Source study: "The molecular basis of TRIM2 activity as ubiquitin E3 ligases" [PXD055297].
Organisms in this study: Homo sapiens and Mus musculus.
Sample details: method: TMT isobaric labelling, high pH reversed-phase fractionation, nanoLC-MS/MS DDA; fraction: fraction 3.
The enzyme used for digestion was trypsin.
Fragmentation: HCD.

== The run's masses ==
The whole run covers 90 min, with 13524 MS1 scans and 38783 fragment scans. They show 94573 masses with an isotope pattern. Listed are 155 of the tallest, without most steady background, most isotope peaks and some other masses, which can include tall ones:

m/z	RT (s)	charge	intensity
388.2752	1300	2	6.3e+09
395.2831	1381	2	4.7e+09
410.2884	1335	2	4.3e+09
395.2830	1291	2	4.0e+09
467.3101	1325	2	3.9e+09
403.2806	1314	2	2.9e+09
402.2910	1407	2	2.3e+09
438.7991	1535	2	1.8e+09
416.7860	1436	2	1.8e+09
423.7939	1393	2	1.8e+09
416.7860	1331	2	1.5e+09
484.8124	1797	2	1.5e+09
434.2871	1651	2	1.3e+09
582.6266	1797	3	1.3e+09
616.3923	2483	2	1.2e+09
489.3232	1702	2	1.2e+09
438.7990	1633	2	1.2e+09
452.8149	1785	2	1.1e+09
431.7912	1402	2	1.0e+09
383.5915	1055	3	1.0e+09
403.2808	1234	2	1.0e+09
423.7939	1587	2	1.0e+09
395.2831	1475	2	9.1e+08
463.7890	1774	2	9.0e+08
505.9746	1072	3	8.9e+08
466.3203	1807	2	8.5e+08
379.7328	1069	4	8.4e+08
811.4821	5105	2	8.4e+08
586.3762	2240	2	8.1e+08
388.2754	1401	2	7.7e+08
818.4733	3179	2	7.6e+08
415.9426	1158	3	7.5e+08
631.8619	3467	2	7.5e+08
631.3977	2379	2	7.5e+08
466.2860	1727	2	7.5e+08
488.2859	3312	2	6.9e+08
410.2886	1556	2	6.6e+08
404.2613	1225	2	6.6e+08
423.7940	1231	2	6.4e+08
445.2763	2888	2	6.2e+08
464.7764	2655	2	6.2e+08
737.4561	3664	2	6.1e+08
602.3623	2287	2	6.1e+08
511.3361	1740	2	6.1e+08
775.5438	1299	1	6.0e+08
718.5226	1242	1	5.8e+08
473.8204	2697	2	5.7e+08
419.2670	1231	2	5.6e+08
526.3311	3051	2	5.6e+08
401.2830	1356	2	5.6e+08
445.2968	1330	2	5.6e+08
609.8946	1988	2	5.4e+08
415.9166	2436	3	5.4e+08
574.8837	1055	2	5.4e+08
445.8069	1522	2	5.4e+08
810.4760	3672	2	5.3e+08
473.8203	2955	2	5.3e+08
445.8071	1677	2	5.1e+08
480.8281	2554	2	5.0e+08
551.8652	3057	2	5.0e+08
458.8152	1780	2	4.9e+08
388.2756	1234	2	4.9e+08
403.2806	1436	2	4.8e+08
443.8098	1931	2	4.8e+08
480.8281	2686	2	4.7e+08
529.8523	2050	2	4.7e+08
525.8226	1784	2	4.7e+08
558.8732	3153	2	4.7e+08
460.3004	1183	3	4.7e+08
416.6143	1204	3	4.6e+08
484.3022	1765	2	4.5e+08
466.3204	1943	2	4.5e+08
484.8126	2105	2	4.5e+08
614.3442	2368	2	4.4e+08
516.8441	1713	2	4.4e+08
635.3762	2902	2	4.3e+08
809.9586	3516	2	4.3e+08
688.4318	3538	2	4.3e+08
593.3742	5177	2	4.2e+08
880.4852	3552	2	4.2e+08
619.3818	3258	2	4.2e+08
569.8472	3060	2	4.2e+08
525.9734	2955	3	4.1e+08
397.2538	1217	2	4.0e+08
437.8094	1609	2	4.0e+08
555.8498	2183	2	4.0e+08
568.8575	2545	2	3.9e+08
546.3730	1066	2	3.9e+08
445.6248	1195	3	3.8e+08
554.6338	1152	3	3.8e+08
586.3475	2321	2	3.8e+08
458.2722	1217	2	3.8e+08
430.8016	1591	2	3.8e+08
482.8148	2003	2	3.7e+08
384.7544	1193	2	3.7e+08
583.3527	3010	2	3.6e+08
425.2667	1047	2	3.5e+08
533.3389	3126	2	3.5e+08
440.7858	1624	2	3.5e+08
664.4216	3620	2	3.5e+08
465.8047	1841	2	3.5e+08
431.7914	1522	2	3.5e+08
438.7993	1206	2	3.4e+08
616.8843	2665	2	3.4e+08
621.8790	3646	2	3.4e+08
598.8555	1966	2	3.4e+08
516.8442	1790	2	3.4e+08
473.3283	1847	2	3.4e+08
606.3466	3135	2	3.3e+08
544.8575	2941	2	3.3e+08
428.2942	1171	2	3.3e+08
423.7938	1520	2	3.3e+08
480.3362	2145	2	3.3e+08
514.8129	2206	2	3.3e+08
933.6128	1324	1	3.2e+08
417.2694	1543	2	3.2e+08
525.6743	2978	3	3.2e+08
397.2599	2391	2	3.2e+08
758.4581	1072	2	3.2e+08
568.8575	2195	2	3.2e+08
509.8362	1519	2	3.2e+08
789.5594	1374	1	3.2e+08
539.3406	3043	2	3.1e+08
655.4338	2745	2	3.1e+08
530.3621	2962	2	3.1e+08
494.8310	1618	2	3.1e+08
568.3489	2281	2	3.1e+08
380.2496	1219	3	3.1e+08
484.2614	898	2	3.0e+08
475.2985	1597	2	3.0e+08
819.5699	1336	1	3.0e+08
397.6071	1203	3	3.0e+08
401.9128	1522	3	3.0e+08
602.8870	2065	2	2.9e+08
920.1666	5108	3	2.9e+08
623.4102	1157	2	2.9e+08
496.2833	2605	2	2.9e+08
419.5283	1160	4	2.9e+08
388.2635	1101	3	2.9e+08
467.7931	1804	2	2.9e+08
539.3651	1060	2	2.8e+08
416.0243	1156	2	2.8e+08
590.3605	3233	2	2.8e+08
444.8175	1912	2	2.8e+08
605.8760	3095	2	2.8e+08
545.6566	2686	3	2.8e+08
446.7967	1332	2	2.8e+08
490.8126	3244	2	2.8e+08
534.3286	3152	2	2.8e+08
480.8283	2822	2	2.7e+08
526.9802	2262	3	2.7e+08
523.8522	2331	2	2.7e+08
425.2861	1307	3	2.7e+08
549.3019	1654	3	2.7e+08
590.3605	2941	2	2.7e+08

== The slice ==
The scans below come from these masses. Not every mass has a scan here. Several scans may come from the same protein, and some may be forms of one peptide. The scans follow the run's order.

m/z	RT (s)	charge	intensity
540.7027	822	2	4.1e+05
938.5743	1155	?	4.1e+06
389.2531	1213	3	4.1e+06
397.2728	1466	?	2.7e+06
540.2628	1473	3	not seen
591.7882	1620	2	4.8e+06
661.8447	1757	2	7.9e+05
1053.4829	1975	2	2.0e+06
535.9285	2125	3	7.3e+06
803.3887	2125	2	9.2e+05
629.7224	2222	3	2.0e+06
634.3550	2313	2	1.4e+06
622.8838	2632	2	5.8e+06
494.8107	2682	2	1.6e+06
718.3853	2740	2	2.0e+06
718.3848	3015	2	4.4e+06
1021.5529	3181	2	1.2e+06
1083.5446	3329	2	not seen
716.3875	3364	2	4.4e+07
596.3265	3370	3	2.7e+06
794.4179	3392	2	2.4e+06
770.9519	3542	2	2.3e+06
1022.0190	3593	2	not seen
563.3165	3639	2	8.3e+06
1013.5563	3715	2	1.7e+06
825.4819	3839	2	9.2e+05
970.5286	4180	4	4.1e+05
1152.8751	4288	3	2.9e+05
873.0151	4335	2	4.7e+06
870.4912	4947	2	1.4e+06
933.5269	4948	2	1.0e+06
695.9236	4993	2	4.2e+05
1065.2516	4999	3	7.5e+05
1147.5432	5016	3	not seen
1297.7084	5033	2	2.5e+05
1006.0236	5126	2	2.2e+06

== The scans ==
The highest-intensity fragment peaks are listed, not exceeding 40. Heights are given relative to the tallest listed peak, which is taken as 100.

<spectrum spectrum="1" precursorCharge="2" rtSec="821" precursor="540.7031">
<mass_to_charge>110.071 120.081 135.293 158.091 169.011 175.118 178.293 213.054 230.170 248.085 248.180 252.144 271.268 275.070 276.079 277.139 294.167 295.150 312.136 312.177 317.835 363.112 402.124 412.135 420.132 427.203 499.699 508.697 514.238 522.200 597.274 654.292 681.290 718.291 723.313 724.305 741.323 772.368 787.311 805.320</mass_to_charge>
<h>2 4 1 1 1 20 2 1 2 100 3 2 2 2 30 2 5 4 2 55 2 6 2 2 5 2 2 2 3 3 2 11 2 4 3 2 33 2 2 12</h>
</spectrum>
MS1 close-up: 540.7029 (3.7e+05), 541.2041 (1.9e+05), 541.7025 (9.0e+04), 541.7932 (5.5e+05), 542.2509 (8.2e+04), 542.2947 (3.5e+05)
Hits: unknown

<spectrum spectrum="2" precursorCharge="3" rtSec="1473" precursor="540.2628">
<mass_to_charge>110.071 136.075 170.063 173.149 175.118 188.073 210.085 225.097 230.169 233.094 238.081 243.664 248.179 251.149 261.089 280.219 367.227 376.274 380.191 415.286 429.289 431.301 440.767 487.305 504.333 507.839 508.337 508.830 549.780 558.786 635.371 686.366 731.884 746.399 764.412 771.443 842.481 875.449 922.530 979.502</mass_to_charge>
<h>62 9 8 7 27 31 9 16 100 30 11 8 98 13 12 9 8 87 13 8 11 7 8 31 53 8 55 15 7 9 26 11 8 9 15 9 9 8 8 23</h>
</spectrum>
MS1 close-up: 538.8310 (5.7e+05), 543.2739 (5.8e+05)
Hits:
  MEELHSQEMQK(tmt) - 0.99
Explained peaks:
Imm-H 110.07
int. HS 225.10
tag ion 230.17
a2 233.09
int. LH 251.15
b2 261.09
y1 376.27
int. ELH 380.19
y2-17 487.31
y2 504.33
y7-18(2+) 549.78
y7(2+) 558.79
y3 635.37
y4-18 746.40
y4 764.41
y5-17 875.45
y6 979.50

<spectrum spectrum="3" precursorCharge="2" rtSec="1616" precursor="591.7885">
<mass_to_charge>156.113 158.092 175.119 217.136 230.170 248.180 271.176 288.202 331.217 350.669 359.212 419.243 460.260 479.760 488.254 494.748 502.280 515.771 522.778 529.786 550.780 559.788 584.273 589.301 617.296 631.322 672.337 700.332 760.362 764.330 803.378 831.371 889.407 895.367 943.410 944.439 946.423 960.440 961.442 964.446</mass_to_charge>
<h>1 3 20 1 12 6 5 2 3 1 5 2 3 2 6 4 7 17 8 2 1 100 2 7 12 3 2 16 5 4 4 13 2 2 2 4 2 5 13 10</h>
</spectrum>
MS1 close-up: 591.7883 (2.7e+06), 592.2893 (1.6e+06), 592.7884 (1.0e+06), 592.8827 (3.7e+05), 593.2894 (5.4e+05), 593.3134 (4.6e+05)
Hits:
  (tmt)-EEEM(ox)MIR - 0.99
Explained peaks:
y1-17 158.09
y1 175.12
tag ion 230.17
y2-17 271.18
y2 288.20
a1 331.22
b1 359.21
y3 419.24
a2 460.26
b2 488.25
y4-64 502.28
prec-64(2+) 559.79
a3 589.30
b3 617.30
y5-64 631.32
b4-64 700.33
y6-64 760.36
b4 764.33
b5-64 831.37
b5 895.37

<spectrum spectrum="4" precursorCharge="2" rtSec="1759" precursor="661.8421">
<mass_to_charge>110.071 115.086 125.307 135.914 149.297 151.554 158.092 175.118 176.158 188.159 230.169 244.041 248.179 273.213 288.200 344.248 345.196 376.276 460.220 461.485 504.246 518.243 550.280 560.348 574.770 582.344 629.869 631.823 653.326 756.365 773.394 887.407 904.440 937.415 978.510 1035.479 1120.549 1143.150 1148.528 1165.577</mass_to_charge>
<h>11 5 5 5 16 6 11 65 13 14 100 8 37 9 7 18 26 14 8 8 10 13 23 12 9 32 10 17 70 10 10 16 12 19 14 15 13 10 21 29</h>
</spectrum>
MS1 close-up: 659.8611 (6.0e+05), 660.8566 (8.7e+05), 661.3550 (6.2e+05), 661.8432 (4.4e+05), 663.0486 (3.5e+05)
Compared with scan 3, this peptide measures about 140.11 Da heavier. The peaks in common include scan 3's y1 and y2. Moved by the same mass: that scan's b4 to 904.44 (b5 here), b5 to 1035.48 (b6 here).
Hits:
  (tmt)-REEEMMIR - 0.95
Explained peaks:
y1-17 158.09
y1 175.12
tag ion 230.17
y2 288.20
b6(2+) 518.24
y4 550.28
prec-17(2+) 653.33
b4-17 756.37
b4 773.39
b5-17 887.41
b5 904.44
y7 937.42
b6 1035.48

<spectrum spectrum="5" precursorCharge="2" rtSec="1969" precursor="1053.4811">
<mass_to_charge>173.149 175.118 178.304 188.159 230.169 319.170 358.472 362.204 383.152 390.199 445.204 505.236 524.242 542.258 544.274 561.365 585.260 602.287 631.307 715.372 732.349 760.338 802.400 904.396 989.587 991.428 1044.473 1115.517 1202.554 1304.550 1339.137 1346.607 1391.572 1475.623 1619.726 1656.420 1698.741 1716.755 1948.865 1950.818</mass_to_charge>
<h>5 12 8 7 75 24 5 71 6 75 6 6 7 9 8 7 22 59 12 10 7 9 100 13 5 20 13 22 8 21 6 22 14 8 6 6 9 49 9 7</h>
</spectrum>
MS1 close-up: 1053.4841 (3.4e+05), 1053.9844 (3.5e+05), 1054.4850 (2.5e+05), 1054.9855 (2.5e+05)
Hits:
  (tmt)-C(cam)PGSEGSSPTDSIPGEGSR - 0.99
Explained peaks:
y1 175.12
tag ion 230.17
y3 319.17
a1 362.20
b1 390.20
y5 505.24
b3 544.27
y6-17 585.26
y6 602.29
b4 631.31
y7 715.37
a5 732.35
b5 760.34
y8 802.40
b7 904.40
b8 991.43
prec-18(2+) 1044.47
y11 1115.52
y12 1202.55
b11 1304.55
y14 1346.61
b12 1391.57
y18-18 1698.74
y18 1716.76

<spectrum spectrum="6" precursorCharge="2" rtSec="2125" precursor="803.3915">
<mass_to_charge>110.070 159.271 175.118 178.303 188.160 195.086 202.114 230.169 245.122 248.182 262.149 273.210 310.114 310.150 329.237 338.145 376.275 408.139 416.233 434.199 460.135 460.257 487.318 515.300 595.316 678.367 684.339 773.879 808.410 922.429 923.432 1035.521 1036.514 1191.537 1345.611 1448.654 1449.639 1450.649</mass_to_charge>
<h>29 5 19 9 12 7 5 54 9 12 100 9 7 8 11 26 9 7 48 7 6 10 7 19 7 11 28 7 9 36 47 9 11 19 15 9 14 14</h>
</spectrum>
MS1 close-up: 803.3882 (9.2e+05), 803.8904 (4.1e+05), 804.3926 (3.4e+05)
Hits:
  (tmt)-ADVYEDIHGDSR - 0.99
Explained peaks:
Imm-H 110.07
y1 175.12
int. HG 195.09
tag ion 230.17
y2-17 245.12
y2 262.15
a1 273.21
int. HGD 310.11
int. YED 408.14
b2 416.23
y4 434.20
b3 515.30
b4 678.37
y6 684.34
b6 922.43
b7 1035.52

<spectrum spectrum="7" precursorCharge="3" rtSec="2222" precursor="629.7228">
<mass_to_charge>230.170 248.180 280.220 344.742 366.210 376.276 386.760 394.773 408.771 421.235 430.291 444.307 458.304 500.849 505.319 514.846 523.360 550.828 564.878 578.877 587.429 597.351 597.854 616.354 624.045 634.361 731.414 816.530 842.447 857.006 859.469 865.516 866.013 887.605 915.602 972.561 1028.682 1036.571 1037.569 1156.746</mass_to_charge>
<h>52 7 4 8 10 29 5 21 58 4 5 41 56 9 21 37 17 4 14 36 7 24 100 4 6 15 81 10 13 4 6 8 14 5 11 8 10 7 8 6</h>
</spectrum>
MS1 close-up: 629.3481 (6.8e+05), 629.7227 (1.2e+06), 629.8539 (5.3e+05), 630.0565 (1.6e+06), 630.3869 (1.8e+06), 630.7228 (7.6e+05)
Hits:
  (tmt)-K(tmt)TQVLQPEEK(tmt) - 0.99
Explained peaks:
tag ion 230.17
b2(2+) 344.74
y4(2+) 366.21
y1 376.28
b3(2+) 408.77
y5-18(2+) 421.24
b4(2+) 458.30
y2 505.32
b5(2+) 514.85
b6(2+) 578.88
b1 587.43
y3-18 616.35
prec-17(3+) 624.05
y3 634.36
y4 731.41
b3 816.53
y5-17 842.45
y5 859.47
a4 887.61
b4 915.60
y6 972.56
b5 1028.68
b6 1156.75

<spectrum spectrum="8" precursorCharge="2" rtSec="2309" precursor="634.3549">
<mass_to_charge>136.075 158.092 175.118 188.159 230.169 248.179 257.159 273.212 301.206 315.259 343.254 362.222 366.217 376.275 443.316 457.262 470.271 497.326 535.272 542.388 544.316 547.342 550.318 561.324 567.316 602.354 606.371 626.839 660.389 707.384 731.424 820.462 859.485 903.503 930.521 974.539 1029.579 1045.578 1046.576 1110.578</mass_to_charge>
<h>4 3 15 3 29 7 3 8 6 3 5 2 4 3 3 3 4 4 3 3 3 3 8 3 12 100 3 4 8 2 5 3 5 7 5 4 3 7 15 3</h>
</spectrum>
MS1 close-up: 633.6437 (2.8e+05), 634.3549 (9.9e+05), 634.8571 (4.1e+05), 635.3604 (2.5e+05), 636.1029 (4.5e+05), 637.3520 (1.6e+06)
Hits:
  (tmt)-AM(ox)LYAQAVR - 0.99
Explained peaks:
Imm-Y 136.08
y1-17 158.09
y1 175.12
tag ion 230.17
y2-17 257.16
a1 273.21
b1 301.21
b3-64 497.33
y5 544.32
b3 561.32
prec-64(2+) 602.35
b4-64 660.39
y6 707.38
b5-64 731.42
y7 820.46
b6-64 859.49
y8-64 903.50
b7-64 930.52

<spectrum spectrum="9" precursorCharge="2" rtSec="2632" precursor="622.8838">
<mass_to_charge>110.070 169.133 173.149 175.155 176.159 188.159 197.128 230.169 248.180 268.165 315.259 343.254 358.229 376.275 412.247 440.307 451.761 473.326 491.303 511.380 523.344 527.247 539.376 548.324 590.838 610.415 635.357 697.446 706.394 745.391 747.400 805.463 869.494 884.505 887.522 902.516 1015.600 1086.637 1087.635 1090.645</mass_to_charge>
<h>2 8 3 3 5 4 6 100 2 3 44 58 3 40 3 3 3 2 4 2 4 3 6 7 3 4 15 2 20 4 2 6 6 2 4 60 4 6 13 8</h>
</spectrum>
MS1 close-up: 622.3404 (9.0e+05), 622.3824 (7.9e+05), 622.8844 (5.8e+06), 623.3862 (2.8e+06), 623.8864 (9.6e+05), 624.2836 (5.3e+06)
Hits:
  (tmt)-LPVASGDK(tmt) - 0.99
Explained peaks:
int. PV-28 169.13
int. PV 197.13
tag ion 230.17
int. PVA 268.17
a1 315.26
b1 343.25
y1 376.28
b2 440.31
y7(2+) 451.76
y2 491.30
a3 511.38
int. PVASGD 527.25
b3 539.38
y3 548.32
b4 610.42
y4 635.36
b5 697.45
y5 706.39
y6 805.46
b7 869.49
y7-18 884.51
y7 902.52

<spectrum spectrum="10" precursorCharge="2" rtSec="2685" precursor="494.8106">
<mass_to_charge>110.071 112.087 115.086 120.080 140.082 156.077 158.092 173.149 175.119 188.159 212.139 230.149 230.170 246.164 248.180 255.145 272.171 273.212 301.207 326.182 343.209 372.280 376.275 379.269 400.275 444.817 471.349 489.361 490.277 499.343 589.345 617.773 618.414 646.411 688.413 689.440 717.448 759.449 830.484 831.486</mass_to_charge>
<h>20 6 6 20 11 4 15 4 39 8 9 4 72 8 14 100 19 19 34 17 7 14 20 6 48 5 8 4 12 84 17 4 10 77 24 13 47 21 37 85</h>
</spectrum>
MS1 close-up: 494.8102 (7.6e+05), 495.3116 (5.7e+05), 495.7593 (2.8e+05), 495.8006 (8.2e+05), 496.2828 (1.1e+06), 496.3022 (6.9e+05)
Hits:
  (tmt)-AVVFAPR - 0.99
Explained peaks:
Imm-R-17 112.09
Imm-F 120.08
y1-17 158.09
y1 175.12
tag ion 230.17
y2-17 255.15
y2 272.17
a1 273.21
b1 301.21
y3-17 326.18
y3 343.21
a2 372.28
b2 400.28
a3 471.35
y4 490.28
b3 499.34
y5 589.35
a4 618.41
b4 646.41
y6 688.41
b5 717.45

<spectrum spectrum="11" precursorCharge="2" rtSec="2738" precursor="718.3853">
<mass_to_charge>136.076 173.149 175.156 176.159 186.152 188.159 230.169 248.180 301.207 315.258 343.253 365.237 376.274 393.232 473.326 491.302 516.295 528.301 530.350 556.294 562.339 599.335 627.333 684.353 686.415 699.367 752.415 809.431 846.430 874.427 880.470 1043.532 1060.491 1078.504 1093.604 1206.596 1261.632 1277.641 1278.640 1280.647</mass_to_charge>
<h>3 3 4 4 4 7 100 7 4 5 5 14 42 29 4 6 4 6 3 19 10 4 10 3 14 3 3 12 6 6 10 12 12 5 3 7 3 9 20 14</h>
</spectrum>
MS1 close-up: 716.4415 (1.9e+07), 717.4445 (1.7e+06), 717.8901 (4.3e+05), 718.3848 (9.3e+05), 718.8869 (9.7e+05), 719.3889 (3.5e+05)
Hits:
  (tmt)-YYAGW(kyn)ADK(tmt) - 0.90
Explained peaks:
Imm-Y 136.08
tag ion 230.17
a1 365.24
y1 376.27
b1 393.23
y2 491.30
a2 528.30
b2 556.29
y3 562.34
a3 599.34
b3 627.33
b4 684.35
y4 752.42
y5 809.43
a5 846.43
b5 874.43
y6 880.47
y7 1043.53
b7 1060.49

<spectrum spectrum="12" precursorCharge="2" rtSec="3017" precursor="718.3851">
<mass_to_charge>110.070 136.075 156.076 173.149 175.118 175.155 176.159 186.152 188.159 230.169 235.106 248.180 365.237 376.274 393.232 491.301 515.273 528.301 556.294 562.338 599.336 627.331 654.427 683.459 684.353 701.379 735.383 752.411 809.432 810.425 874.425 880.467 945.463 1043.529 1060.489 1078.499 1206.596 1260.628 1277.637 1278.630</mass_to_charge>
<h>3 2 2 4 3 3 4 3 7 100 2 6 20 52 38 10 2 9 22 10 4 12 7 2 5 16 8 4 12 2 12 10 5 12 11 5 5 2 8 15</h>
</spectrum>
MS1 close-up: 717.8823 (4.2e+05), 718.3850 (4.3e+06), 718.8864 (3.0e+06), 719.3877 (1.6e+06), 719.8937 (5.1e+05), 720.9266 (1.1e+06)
The same precursor as scan 11, but 5 min later. Shared peaks include that scan's b7, y1, y2, y3, y4, y5, y6 and y7.
Hits:
  (tmt)-YYAGW(kyn)ADK(tmt) - 0.90
Explained peaks:
Imm-Y 136.08
tag ion 230.17
int. YA 235.11
a1 365.24
y1 376.27
b1 393.23
y2 491.30
a2 528.30
b2 556.29
y3 562.34
a3 599.34
b3 627.33
b4 684.35
y4-17 735.38
y4 752.41
y5 809.43
b5 874.43
y6 880.47
b6 945.46
y7 1043.53
b7 1060.49

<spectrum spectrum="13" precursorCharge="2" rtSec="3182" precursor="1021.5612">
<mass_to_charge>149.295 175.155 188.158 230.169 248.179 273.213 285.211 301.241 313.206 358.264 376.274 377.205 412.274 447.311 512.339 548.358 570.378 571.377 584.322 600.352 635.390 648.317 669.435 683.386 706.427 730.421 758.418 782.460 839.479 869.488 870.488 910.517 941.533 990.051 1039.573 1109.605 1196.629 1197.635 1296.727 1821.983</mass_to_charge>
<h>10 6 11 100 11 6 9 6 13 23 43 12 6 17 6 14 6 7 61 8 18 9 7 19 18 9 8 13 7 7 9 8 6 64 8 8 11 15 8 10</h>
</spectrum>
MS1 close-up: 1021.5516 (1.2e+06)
Hits:
  (tmt)-M(ox)VGDVVGAQAYASTAK(tmt) - 0.90
Explained peaks:
tag ion 230.17
y1-18 358.26
y1 376.27
b1 377.21
b2-64 412.27
y2 447.31
y3 548.36
b4-64 584.32
y4 635.39
b4 648.32
b5-64 683.39
y5 706.43
b6-64 782.46
b7-64 839.48
y6 869.49
b8-64 910.52
b10-64 1109.61

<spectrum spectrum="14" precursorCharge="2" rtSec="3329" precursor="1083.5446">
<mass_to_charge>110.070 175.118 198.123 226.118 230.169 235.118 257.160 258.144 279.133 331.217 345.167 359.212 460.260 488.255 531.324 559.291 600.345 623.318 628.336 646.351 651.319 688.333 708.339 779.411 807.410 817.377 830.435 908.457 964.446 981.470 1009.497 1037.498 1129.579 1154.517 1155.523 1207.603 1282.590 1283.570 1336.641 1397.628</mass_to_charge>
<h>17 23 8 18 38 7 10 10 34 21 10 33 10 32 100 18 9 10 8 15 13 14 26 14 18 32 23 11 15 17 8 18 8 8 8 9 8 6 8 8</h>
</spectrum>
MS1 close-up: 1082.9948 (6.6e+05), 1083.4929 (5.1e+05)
Hits:
  (tmt)-EEYGVTELGEPSN(deam)SAVVR - 0.99
Explained peaks:
y1 175.12
tag ion 230.17
y2-17 257.16
int. GVT 258.14
a1 331.22
b1 359.21
a2 460.26
b2 488.26
y5 531.32
a3 623.32
y6-18 628.34
y6 646.35
b3 651.32
b4 708.34
a5 779.41
b5 807.41
y8 830.44
b6 908.46
a7 1009.50
b7 1037.50
y11 1129.58
b9 1207.60
b10 1336.64

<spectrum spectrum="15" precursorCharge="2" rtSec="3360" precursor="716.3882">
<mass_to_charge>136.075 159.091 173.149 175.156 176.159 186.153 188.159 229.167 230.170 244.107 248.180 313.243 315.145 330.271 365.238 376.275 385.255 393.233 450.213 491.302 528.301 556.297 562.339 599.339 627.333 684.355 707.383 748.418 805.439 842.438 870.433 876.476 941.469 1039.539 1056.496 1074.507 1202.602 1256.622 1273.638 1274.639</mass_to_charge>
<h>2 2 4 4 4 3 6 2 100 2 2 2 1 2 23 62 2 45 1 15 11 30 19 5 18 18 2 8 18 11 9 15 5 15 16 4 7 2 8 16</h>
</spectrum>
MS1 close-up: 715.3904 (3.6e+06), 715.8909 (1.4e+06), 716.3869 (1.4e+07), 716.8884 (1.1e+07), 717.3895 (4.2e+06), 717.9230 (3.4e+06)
Compared with scan 12, this peptide measures about 3.99 Da lighter. Shared peaks include that scan's b1, b2, b3, b4, y1, y2 and y3. Moved by the same mass: that scan's b5 to 870.43, b6 to 941.47, b7 to 1056.50, y4 to 748.42, y5 to 805.44.
Hits:
  (tmt)-YYAGWADK(tmt) - 0.99
Explained peaks:
Imm-Y 136.08
Imm-W 159.09
tag ion 230.17
int. GW 244.11
int. AGW 315.15
a1 365.24
y1 376.28
b1 393.23
y2 491.30
a2 528.30
b2 556.30
y3 562.34
a3 599.34
b3 627.33
b4 684.36
prec-18(2+) 707.38
y4 748.42
y5 805.44
a5 842.44
b5 870.43
y6 876.48
b6 941.47
y7 1039.54
b7 1056.50

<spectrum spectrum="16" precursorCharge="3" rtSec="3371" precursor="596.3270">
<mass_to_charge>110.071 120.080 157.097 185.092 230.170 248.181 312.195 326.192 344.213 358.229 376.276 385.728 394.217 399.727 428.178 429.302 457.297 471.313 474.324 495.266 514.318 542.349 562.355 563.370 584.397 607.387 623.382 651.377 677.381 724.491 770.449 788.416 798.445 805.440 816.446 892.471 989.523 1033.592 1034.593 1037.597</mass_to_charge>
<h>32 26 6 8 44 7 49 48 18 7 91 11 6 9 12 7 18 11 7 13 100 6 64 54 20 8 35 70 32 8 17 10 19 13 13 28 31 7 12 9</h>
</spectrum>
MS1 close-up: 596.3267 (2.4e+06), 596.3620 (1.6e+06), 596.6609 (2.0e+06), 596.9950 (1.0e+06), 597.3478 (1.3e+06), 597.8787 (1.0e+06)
Hits:
  (tmt)-NLGHFPSQDWK(tmt) - 0.99
Explained peaks:
Imm-H 110.07
Imm-F 120.08
int. PS-28 157.10
int. PS 185.09
tag ion 230.17
b4(2+) 326.19
b1 344.21
y1 376.28
y4-18(2+) 394.22
b5(2+) 399.73
int. PSQD 428.18
a2 429.30
b2 457.30
y6(2+) 495.27
b3 514.32
y2 562.36
a4 623.38
b4 651.38
y3 677.38
a5 770.45
y4-17 788.42
b5 798.45
y4 805.44
y5 892.47
y6 989.52

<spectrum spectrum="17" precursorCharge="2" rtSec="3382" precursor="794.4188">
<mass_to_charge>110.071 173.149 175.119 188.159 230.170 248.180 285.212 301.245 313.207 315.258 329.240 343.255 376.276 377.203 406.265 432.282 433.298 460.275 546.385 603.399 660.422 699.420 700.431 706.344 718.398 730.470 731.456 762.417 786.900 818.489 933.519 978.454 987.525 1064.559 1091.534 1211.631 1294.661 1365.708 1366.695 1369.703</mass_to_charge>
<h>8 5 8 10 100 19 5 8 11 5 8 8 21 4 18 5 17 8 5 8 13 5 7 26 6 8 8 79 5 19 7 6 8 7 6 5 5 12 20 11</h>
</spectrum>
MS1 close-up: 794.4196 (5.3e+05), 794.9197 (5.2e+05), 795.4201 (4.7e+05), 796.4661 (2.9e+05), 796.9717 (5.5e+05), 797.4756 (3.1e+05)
Hits:
  (tmt)-M(ox)FMDSAGGLGK(tmt) - 0.99
Explained peaks:
tag ion 230.17
y1 376.28
b1 377.20
y2 433.30
b2-64 460.28
y3 546.39
y4 603.40
y5 660.42
b4-64 706.34
y6 731.46
prec-64(2+) 762.42
y7 818.49
y8 933.52
b8-64 978.45
y9 1064.56
b9-64 1091.53
y10 1211.63

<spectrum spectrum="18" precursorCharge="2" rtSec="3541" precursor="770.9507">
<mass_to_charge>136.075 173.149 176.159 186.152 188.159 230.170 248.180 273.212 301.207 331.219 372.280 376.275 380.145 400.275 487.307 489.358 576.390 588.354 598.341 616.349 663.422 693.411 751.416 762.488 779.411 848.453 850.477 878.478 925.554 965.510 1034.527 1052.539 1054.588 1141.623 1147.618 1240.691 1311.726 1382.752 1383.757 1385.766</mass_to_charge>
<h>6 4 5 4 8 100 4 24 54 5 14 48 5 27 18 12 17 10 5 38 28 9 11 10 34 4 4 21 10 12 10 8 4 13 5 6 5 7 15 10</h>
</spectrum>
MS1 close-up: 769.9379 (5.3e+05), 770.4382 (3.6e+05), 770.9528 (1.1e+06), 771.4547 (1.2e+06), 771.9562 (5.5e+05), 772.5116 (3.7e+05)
Hits:
  (tmt)-AVSEYVSSIK(tmt) - 0.99
Explained peaks:
Imm-Y 136.08
tag ion 230.17
a1 273.21
b1 301.21
a2 372.28
y1 376.28
int. SEY 380.15
b2 400.28
b3 487.31
y2 489.36
y3 576.39
a4 588.35
b4-18 598.34
b4 616.35
y4 663.42
a5 751.42
y5 762.49
b5 779.41
b6 878.48
y6 925.55
b7 965.51
b8-18 1034.53
b8 1052.54
y7 1054.59
y8 1141.62
b9-18 1147.62
y9 1240.69

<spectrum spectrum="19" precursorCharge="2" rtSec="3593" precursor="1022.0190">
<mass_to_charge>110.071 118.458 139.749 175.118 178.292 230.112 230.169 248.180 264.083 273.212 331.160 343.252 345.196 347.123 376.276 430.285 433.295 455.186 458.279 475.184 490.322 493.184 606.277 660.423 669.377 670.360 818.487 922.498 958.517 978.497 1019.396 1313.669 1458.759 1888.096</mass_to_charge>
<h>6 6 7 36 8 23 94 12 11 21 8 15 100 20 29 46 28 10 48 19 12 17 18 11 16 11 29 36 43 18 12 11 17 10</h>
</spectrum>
Relative to scan 17, this peptide measures about 455.20 Da heavier. The peaks in common include scan 17's y1, y2, y5 and y7.
Hits:
  (tmt)-DIPNM(ox)FM(ox)DSAGGLGK(tmt) - 0.99
Explained peaks:
tag ion 230.17
b1 345.20
y1 376.28
a2 430.29
y2 433.30
b2 458.28
y5 660.42
b4 669.38
y7 818.49

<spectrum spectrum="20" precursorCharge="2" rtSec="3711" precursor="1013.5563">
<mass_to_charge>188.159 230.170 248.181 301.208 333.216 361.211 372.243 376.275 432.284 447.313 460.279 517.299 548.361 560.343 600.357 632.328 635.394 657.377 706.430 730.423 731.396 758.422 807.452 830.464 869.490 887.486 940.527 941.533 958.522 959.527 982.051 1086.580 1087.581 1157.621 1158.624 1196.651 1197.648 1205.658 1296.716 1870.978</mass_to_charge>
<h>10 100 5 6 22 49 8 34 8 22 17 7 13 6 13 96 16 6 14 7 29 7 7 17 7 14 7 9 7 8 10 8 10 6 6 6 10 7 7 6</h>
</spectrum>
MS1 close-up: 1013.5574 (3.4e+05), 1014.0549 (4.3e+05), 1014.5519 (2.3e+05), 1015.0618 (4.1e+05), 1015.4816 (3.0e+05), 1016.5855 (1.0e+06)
Relative to scan 13, the neutral mass is about 16.01 Da lighter. Recurring here: that scan's y1, y2, y3, y4, y5 and y6.
Hits:
  (tmt)-MVGDVVGAQAYASTAK(tmt) - 0.99
Explained peaks:
tag ion 230.17
a1 333.22
b1 361.21
y1 376.28
a2 432.28
y2 447.31
b2 460.28
b3 517.30
y3 548.36
b4 632.33
y4 635.39
y5 706.43
b5 731.40
b6 830.46
y6 869.49
b7 887.49
y7 940.53
b8 958.52
b8+i 959.53
b9 1086.58
b9+i 1087.58
b10 1157.62
b10+i 1158.62
y10 1196.65

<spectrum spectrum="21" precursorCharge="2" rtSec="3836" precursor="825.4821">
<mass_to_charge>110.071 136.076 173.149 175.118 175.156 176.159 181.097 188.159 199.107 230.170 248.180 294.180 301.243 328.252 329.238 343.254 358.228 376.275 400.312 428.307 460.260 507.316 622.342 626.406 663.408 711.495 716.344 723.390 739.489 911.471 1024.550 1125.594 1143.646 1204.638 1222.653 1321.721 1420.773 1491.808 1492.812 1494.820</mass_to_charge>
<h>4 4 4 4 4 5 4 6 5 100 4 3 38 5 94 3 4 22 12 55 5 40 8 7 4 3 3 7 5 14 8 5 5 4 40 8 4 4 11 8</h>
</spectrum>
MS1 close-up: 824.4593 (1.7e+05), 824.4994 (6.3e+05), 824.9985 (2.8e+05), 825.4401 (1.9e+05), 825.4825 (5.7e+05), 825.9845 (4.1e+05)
Hits:
  (tmt)-VVPTLSTTDMK(tmt) - 0.99
Explained peaks:
int. PT-18 181.10
int. PT 199.11
tag ion 230.17
a1 301.24
b1 329.24
y1 376.28
a2 400.31
b2 428.31
y2 507.32
y3 622.34
b4 626.41
a5 711.50
y4 723.39
b5 739.49
y6 911.47
y7 1024.55
y8 1125.59
b9 1143.65
y9-18 1204.64
y9 1222.65
y10 1321.72

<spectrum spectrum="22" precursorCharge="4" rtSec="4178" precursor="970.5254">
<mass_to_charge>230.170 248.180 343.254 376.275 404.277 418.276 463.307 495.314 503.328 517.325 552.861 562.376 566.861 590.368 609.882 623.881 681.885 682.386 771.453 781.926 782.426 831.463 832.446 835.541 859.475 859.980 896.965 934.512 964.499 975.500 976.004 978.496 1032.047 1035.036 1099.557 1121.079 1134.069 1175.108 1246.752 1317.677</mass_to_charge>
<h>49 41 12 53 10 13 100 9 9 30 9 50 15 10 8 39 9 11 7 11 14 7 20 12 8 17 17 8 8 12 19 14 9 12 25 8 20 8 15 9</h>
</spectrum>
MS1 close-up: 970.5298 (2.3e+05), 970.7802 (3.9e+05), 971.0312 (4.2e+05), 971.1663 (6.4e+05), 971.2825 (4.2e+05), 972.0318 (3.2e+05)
Hits:
  (tmt)-K(tmt)TFPTVNPSTGEVIC(cam)QVAEGNK(tmt)EDVDK(tmt) - 0.90
Explained peaks:
tag ion 230.17
y1 376.28
b3(2+) 418.28
b5(2+) 517.33
b6(2+) 566.86
y3 590.37
b7(2+) 623.88
y8(2+) 681.89
y8(2+)+i 682.39
y10(2+) 781.93
y10(2+)+i 782.43
y11(2+) 831.46
b3 835.54
b12(2+) 859.48
y13(2+) 975.50
y13(2+)+i 976.00
y14(2+) 1032.05
b7 1246.75

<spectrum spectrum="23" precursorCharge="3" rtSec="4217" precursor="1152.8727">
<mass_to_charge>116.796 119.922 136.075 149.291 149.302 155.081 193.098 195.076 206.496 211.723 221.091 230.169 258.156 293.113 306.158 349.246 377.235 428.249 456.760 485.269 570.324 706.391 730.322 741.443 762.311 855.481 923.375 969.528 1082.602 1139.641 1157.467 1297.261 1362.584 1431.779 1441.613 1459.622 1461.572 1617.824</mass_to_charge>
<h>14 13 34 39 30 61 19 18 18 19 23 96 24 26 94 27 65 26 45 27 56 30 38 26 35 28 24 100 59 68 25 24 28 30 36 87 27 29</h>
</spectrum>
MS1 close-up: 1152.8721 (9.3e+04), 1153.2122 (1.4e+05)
Hits:
  (tmt)-FPPLGGGGGIGYEANPGVPPATM(ox)SGSMM(ox)GSDMR - 0.20
  (tmt)-FPPLGGGGGIGYEANPGVPPATM(ox)SGSM(ox)MGSDMR - 0.20
  (tmt)-FPPLGGGGGIGYEANPGVPPATMSGSM(ox)M(ox)GSDMR - 0.15
  anything else - 0.45
The peaks do not settle the modification site.
Explained peaks, taking the likeliest candidate:
Imm-Y 136.08
tag ion 230.17
y2 306.16
a1 349.25
b1 377.24
b5 741.44
b7 855.48
b9 969.53
b10 1082.60
b11 1139.64

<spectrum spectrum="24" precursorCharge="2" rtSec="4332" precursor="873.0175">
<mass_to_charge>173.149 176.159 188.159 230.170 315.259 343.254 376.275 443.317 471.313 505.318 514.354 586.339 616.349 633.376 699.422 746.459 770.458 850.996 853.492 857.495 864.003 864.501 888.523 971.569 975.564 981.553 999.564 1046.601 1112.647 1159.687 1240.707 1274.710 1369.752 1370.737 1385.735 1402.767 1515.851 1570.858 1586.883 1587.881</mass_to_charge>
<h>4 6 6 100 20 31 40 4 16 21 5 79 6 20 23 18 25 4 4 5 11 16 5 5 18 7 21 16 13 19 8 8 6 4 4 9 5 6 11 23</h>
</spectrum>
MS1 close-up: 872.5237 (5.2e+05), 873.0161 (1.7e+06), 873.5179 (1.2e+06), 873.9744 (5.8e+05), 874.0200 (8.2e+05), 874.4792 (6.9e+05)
Hits:
  (tmt)-LQDLATQLQEK(tmt) - 0.99
Explained peaks:
tag ion 230.17
a1 315.26
b1 343.25
y1 376.28
a2 443.32
b2 471.31
y2 505.32
b3 586.34
y3-17 616.35
y3 633.38
b4 699.42
y4 746.46
b5 770.46
b6-18 853.49
y5-17 857.50
prec-18(2+) 864.00
prec-17(2+) 864.50
a7 971.57
y6 975.56
b7-18 981.55
b7 999.56
y7 1046.60
b8 1112.65
y8 1159.69
b9 1240.71
y9 1274.71
b10 1369.75
y10-17 1385.74
y10 1402.77

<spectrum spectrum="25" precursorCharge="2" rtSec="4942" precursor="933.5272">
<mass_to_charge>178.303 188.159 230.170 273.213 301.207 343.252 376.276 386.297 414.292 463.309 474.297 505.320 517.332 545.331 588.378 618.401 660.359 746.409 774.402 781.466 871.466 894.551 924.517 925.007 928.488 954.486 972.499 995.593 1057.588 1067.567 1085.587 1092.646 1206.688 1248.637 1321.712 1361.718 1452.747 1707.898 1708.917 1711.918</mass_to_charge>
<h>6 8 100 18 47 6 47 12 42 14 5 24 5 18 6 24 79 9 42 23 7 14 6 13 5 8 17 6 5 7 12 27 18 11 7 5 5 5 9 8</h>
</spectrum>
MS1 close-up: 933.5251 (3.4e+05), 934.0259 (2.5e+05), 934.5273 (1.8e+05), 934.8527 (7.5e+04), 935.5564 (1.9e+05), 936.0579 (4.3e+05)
Hits:
  (tmt)-ALMDNPTLYLEK(tmt) - 0.99
Explained peaks:
tag ion 230.17
a1 273.21
b1 301.21
y1 376.28
a2 386.30
b2 414.29
y2 505.32
a3 517.33
b3 545.33
y3 618.40
b4 660.36
a5 746.41
b5 774.40
y4 781.47
b6 871.47
y5 894.55
prec-18(2+) 924.52
prec-17(2+) 925.01
b7-18 954.49
b7 972.50
y6 995.59
a8 1057.59
b8-18 1067.57
b8 1085.59
y7 1092.65
y8 1206.69
b9 1248.64
y9 1321.71
b10 1361.72
y10 1452.75

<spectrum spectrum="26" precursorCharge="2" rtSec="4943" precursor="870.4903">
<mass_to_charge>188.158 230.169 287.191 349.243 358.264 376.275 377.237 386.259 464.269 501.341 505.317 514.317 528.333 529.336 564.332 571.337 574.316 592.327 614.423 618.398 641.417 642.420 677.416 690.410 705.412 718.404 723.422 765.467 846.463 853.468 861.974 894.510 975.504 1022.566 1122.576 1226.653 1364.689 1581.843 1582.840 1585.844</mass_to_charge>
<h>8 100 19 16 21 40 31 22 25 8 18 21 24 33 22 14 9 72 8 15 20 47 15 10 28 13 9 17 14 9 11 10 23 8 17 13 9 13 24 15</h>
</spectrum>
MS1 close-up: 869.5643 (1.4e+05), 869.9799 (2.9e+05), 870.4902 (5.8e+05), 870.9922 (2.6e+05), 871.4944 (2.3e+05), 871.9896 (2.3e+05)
Hits:
  (tmt)-GVQGFQEFLEK(tmt) - 0.99
Explained peaks:
tag ion 230.17
b1 287.19
a2 358.26
y1 376.28
b2 386.26
y2 505.32
b3 514.32
b4 571.34
y3 618.40
a5 690.41
b5 718.40
y4 765.47
b6 846.46
prec-17(2+) 861.97
y5 894.51
b7 975.50
y6 1022.57
b8 1122.58
y8 1226.65
b10 1364.69

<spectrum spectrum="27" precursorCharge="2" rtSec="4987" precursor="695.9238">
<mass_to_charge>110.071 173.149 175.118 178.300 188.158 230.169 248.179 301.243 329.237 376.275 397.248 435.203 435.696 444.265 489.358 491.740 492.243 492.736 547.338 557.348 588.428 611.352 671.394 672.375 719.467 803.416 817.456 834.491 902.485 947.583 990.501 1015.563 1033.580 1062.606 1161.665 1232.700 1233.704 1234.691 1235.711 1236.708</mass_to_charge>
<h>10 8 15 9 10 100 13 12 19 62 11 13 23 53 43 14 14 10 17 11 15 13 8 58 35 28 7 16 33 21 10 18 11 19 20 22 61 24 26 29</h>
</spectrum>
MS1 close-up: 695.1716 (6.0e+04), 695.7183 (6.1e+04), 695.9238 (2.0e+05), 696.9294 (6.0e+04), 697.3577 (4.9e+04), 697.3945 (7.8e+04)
Hits:
  (tmt)-VDLDMVLK(tmt) - 0.99
Explained peaks:
tag ion 230.17
a1 301.24
b1 329.24
y1 376.28
b2 444.27
y2 489.36
b3 557.35
y3 588.43
b4 672.38
y4 719.47
b5 803.42
y5 834.49
b6 902.49
y6 947.58
b7 1015.56
y7 1062.61

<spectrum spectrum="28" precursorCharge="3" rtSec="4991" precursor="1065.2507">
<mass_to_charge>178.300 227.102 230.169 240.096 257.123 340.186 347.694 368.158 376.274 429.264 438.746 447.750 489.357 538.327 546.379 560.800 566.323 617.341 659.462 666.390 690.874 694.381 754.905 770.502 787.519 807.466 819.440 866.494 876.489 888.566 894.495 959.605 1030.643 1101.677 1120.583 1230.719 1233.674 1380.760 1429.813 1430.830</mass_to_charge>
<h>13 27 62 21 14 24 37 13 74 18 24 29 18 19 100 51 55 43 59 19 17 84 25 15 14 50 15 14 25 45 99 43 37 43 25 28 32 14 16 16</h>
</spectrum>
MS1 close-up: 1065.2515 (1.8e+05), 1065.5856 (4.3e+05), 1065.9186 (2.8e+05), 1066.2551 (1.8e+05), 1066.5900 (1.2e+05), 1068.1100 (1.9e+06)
Hits:
  (tmt)-AAGHQLSPELFQQQAQEAAATQLGLK(tmt) - 0.99
Explained peaks:
int. PE 227.10
tag ion 230.17
int. QQ 257.12
int. PEL 340.19
b5(2+) 347.69
y1 376.27
b3 429.26
b7-18(2+) 438.75
b7(2+) 447.75
y2 489.36
a4 538.33
y3 546.38
b9(2+) 560.80
b4 566.32
b10(2+) 617.34
y4 659.46
a5 666.39
b11(2+) 690.87
b5 694.38
b12(2+) 754.91
y5-17 770.50
y5 787.52
b6 807.47
b7-18 876.49
y6 888.57
b7 894.50
y7 959.61
y8 1030.64
y9 1101.68
b9 1120.58
y10 1230.72
b10 1233.67
y12 1429.81

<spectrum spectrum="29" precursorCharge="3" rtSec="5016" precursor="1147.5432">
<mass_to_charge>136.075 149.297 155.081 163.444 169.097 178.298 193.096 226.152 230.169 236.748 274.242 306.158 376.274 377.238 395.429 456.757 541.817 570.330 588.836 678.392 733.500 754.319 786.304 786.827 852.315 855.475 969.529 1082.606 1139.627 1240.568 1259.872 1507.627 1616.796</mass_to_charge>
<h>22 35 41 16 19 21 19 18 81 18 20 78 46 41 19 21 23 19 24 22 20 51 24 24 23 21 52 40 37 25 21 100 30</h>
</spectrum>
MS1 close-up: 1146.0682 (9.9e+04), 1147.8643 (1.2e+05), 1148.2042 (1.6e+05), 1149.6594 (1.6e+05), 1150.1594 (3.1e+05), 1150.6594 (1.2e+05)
Hits:
  (tmt)-FPPLGGGGGIGYEANPGVPPATM(ox)SGSMMGSDMR - 0.20
  (tmt)-FPPLGGGGGIGYEANPGVPPATMSGSMM(ox)GSDMR - 0.20
  (tmt)-FPPLGGGGGIGYEANPGVPPATMSGSM(ox)MGSDMR - 0.20
  anything else - 0.40
The peaks do not settle the modification site.
Explained peaks, taking the likeliest candidate:
Imm-Y 136.08
tag ion 230.17
y2 306.16
b1 377.24
y15(2+) 786.30
b7 855.48
b9 969.53
b10 1082.61
b11 1139.63
b15 1616.80

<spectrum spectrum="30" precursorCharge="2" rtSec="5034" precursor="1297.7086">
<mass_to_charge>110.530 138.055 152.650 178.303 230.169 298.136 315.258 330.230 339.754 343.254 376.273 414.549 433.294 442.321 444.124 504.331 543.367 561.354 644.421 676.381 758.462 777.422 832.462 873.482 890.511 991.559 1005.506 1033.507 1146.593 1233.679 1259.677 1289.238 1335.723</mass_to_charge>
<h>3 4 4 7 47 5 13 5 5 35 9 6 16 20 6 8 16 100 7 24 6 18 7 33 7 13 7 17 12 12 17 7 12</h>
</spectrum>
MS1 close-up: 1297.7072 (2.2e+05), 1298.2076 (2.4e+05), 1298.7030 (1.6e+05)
Hits:
  (tmt)-LVTTNDC(cam)ILSSAVTLTN(deam)GAGK(tmt) - 0.99
Explained peaks:
tag ion 230.17
a1 315.26
b1 343.25
y1 376.27
y2 433.29
b2 442.32
y3 504.33
b3 543.37
y4 561.35
b4 644.42
y5 676.38
b5 758.46
y6 777.42
b6 873.48
y7 890.51
y8 991.56
b7 1033.51
b8 1146.59
b9 1259.68
y12 1335.72

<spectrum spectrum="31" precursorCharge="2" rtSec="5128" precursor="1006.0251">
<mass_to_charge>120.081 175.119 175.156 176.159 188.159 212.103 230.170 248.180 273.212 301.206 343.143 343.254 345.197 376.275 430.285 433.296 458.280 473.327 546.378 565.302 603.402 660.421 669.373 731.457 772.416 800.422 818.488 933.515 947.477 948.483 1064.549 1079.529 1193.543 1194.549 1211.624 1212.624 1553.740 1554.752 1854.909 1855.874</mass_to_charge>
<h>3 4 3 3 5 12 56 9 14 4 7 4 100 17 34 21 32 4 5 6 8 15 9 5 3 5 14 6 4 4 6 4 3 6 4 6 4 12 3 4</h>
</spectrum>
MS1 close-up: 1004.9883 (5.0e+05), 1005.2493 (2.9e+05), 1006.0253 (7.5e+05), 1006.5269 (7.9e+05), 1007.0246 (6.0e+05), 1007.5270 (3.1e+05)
Compared with scan 19, this peptide measures about 31.99 Da lighter. The peaks in common include that scan's b1, b2, b4, y1, y2, y5 and y7.
Hits:
  (tmt)-DIPNMFMDSAGGLGK(tmt) - 0.99
Explained peaks:
Imm-F 120.08
int. PN 212.10
tag ion 230.17
int. PNM 343.14
b1 345.20
y1 376.28
a2 430.29
y2 433.30
b2 458.28
y3 546.38
y4 603.40
y5 660.42
b4 669.37
y6 731.46
a5 772.42
b5 800.42
y7 818.49
y8 933.52
b6 947.48
b6+i 948.48
y9 1064.55
b8 1193.54
y10 1211.62
y13 1553.74

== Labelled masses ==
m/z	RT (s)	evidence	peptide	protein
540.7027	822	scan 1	not assigned	-
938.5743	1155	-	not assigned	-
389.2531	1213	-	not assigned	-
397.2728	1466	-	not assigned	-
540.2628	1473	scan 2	MEELHSQEMQK(tmt)	Sfpq
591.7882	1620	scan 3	(tmt)-EEEM(ox)MIR	Sfpq
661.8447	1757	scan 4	(tmt)-REEEMMIR	Sfpq
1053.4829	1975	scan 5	(tmt)-C(cam)PGSEGSSPTDSIPGEGSR	Sugp2
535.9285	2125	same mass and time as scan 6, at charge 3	(tmt)-ADVYEDIHGDSR	Sugp2
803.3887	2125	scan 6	(tmt)-ADVYEDIHGDSR	Sugp2
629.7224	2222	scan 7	(tmt)-K(tmt)TQVLQPEEK(tmt)	Afg3l2
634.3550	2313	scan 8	(tmt)-AM(ox)LYAQAVR	Sugp2
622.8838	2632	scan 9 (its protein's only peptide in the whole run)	(tmt)-LPVASGDK(tmt)	Ccnt1 (rests on one peptide)
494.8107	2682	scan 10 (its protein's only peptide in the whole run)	(tmt)-AVVFAPR	Camkmt (rests on one peptide)
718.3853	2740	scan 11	(tmt)-YYAGW(kyn)ADK(tmt)	Aldh2 (or a close relative)
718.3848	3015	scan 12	(tmt)-YYAGW(kyn)ADK(tmt)	Aldh2 (or a close relative)
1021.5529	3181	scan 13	(tmt)-M(ox)VGDVVGAQAYASTAK(tmt)	Ifitm2
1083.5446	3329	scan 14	(tmt)-EEYGVTELGEPSN(deam)SAVVR	Ifitm2
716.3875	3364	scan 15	(tmt)-YYAGWADK(tmt)	Aldh2 (or a close relative)
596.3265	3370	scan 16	(tmt)-NLGHFPSQDWK(tmt)	Sugp2
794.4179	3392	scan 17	(tmt)-M(ox)FMDSAGGLGK(tmt)	Erlin2
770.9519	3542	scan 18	(tmt)-AVSEYVSSIK(tmt)	Fam120c
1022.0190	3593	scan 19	(tmt)-DIPNM(ox)FM(ox)DSAGGLGK(tmt)	Erlin2
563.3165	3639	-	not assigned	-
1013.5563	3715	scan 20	(tmt)-MVGDVVGAQAYASTAK(tmt)	Ifitm2
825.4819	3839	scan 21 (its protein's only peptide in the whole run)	(tmt)-VVPTLSTTDMK(tmt)	Nfrkb (rests on one peptide)
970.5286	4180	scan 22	(tmt)-K(tmt)TFPTVNPSTGEVIC(cam)QVAEGNK(tmt)EDVDK(tmt)	Aldh2
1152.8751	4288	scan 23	(tmt)-FPPLGGGGGIGYEANPGVPPATM(ox)SGSMM(ox)GSDMR (only a guess)	Sfpq, if the peptide is right
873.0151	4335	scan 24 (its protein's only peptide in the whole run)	(tmt)-LQDLATQLQEK(tmt)	Rnf40 (rests on one peptide)
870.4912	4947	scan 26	(tmt)-GVQGFQEFLEK(tmt)	Fam120c
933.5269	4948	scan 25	(tmt)-ALMDNPTLYLEK(tmt)	Taf6
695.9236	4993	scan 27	(tmt)-VDLDMVLK(tmt)	Aldh2
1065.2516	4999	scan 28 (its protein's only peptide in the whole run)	(tmt)-AAGHQLSPELFQQQAQEAAATQLGLK(tmt)	Ppox (rests on one peptide)
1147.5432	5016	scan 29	(tmt)-FPPLGGGGGIGYEANPGVPPATM(ox)SGSMMGSDMR (only a guess)	Sfpq, if the peptide is right
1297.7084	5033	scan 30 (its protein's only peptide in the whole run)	(tmt)-LVTTNDC(cam)ILSSAVTLTN(deam)GAGK(tmt)	Ppp1r21 (rests on one peptide)
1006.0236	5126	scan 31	(tmt)-DIPNMFMDSAGGLGK(tmt)	Erlin2

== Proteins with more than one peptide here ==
- Scans 2, 3 and 4: 3 peptides of Splicing factor, proline- and glutamine-rich (Sfpq, Q8VIJ6). These scans cover residues 541-551 and 566-573 of its 699 residues. Scans 23 and 29 may belong here too.
- Scans 5, 6, 8 and 16: 4 peptides of SURP and G-patch domain-containing protein 2 (Sugp2, Q8CH09). These scans cover residues 48-59, 124-134, 643-651 and 897-915 of its 1067 residues.
- Scans 11, 12, 15, 22 and 27: 3 peptides of Aldehyde dehydrogenase, mitochondrial (Aldh2, P47738). These scans cover residues 54-80, 139-146 and 150-157 of its 519 residues. 1 of the peptides could also come from a close relative.
- Scans 13, 14 and 20: 2 peptides of Interferon-induced transmembrane protein 2 (Ifitm2, Q99J93). These scans cover residues 24-41 and 88-103 of its 144 residues.
- Scans 17, 19 and 31: 2 peptides of Erlin-2 (Erlin2, Q8BFZ9). These scans cover residues 300-314 of its 340 residues.
- Scans 18 and 26: 2 peptides of Constitutive coactivator of PPAR-gamma-like protein 2 (Fam120c, Q8C3F2). These scans cover residues 2-12 and 356-365 of its 1091 residues.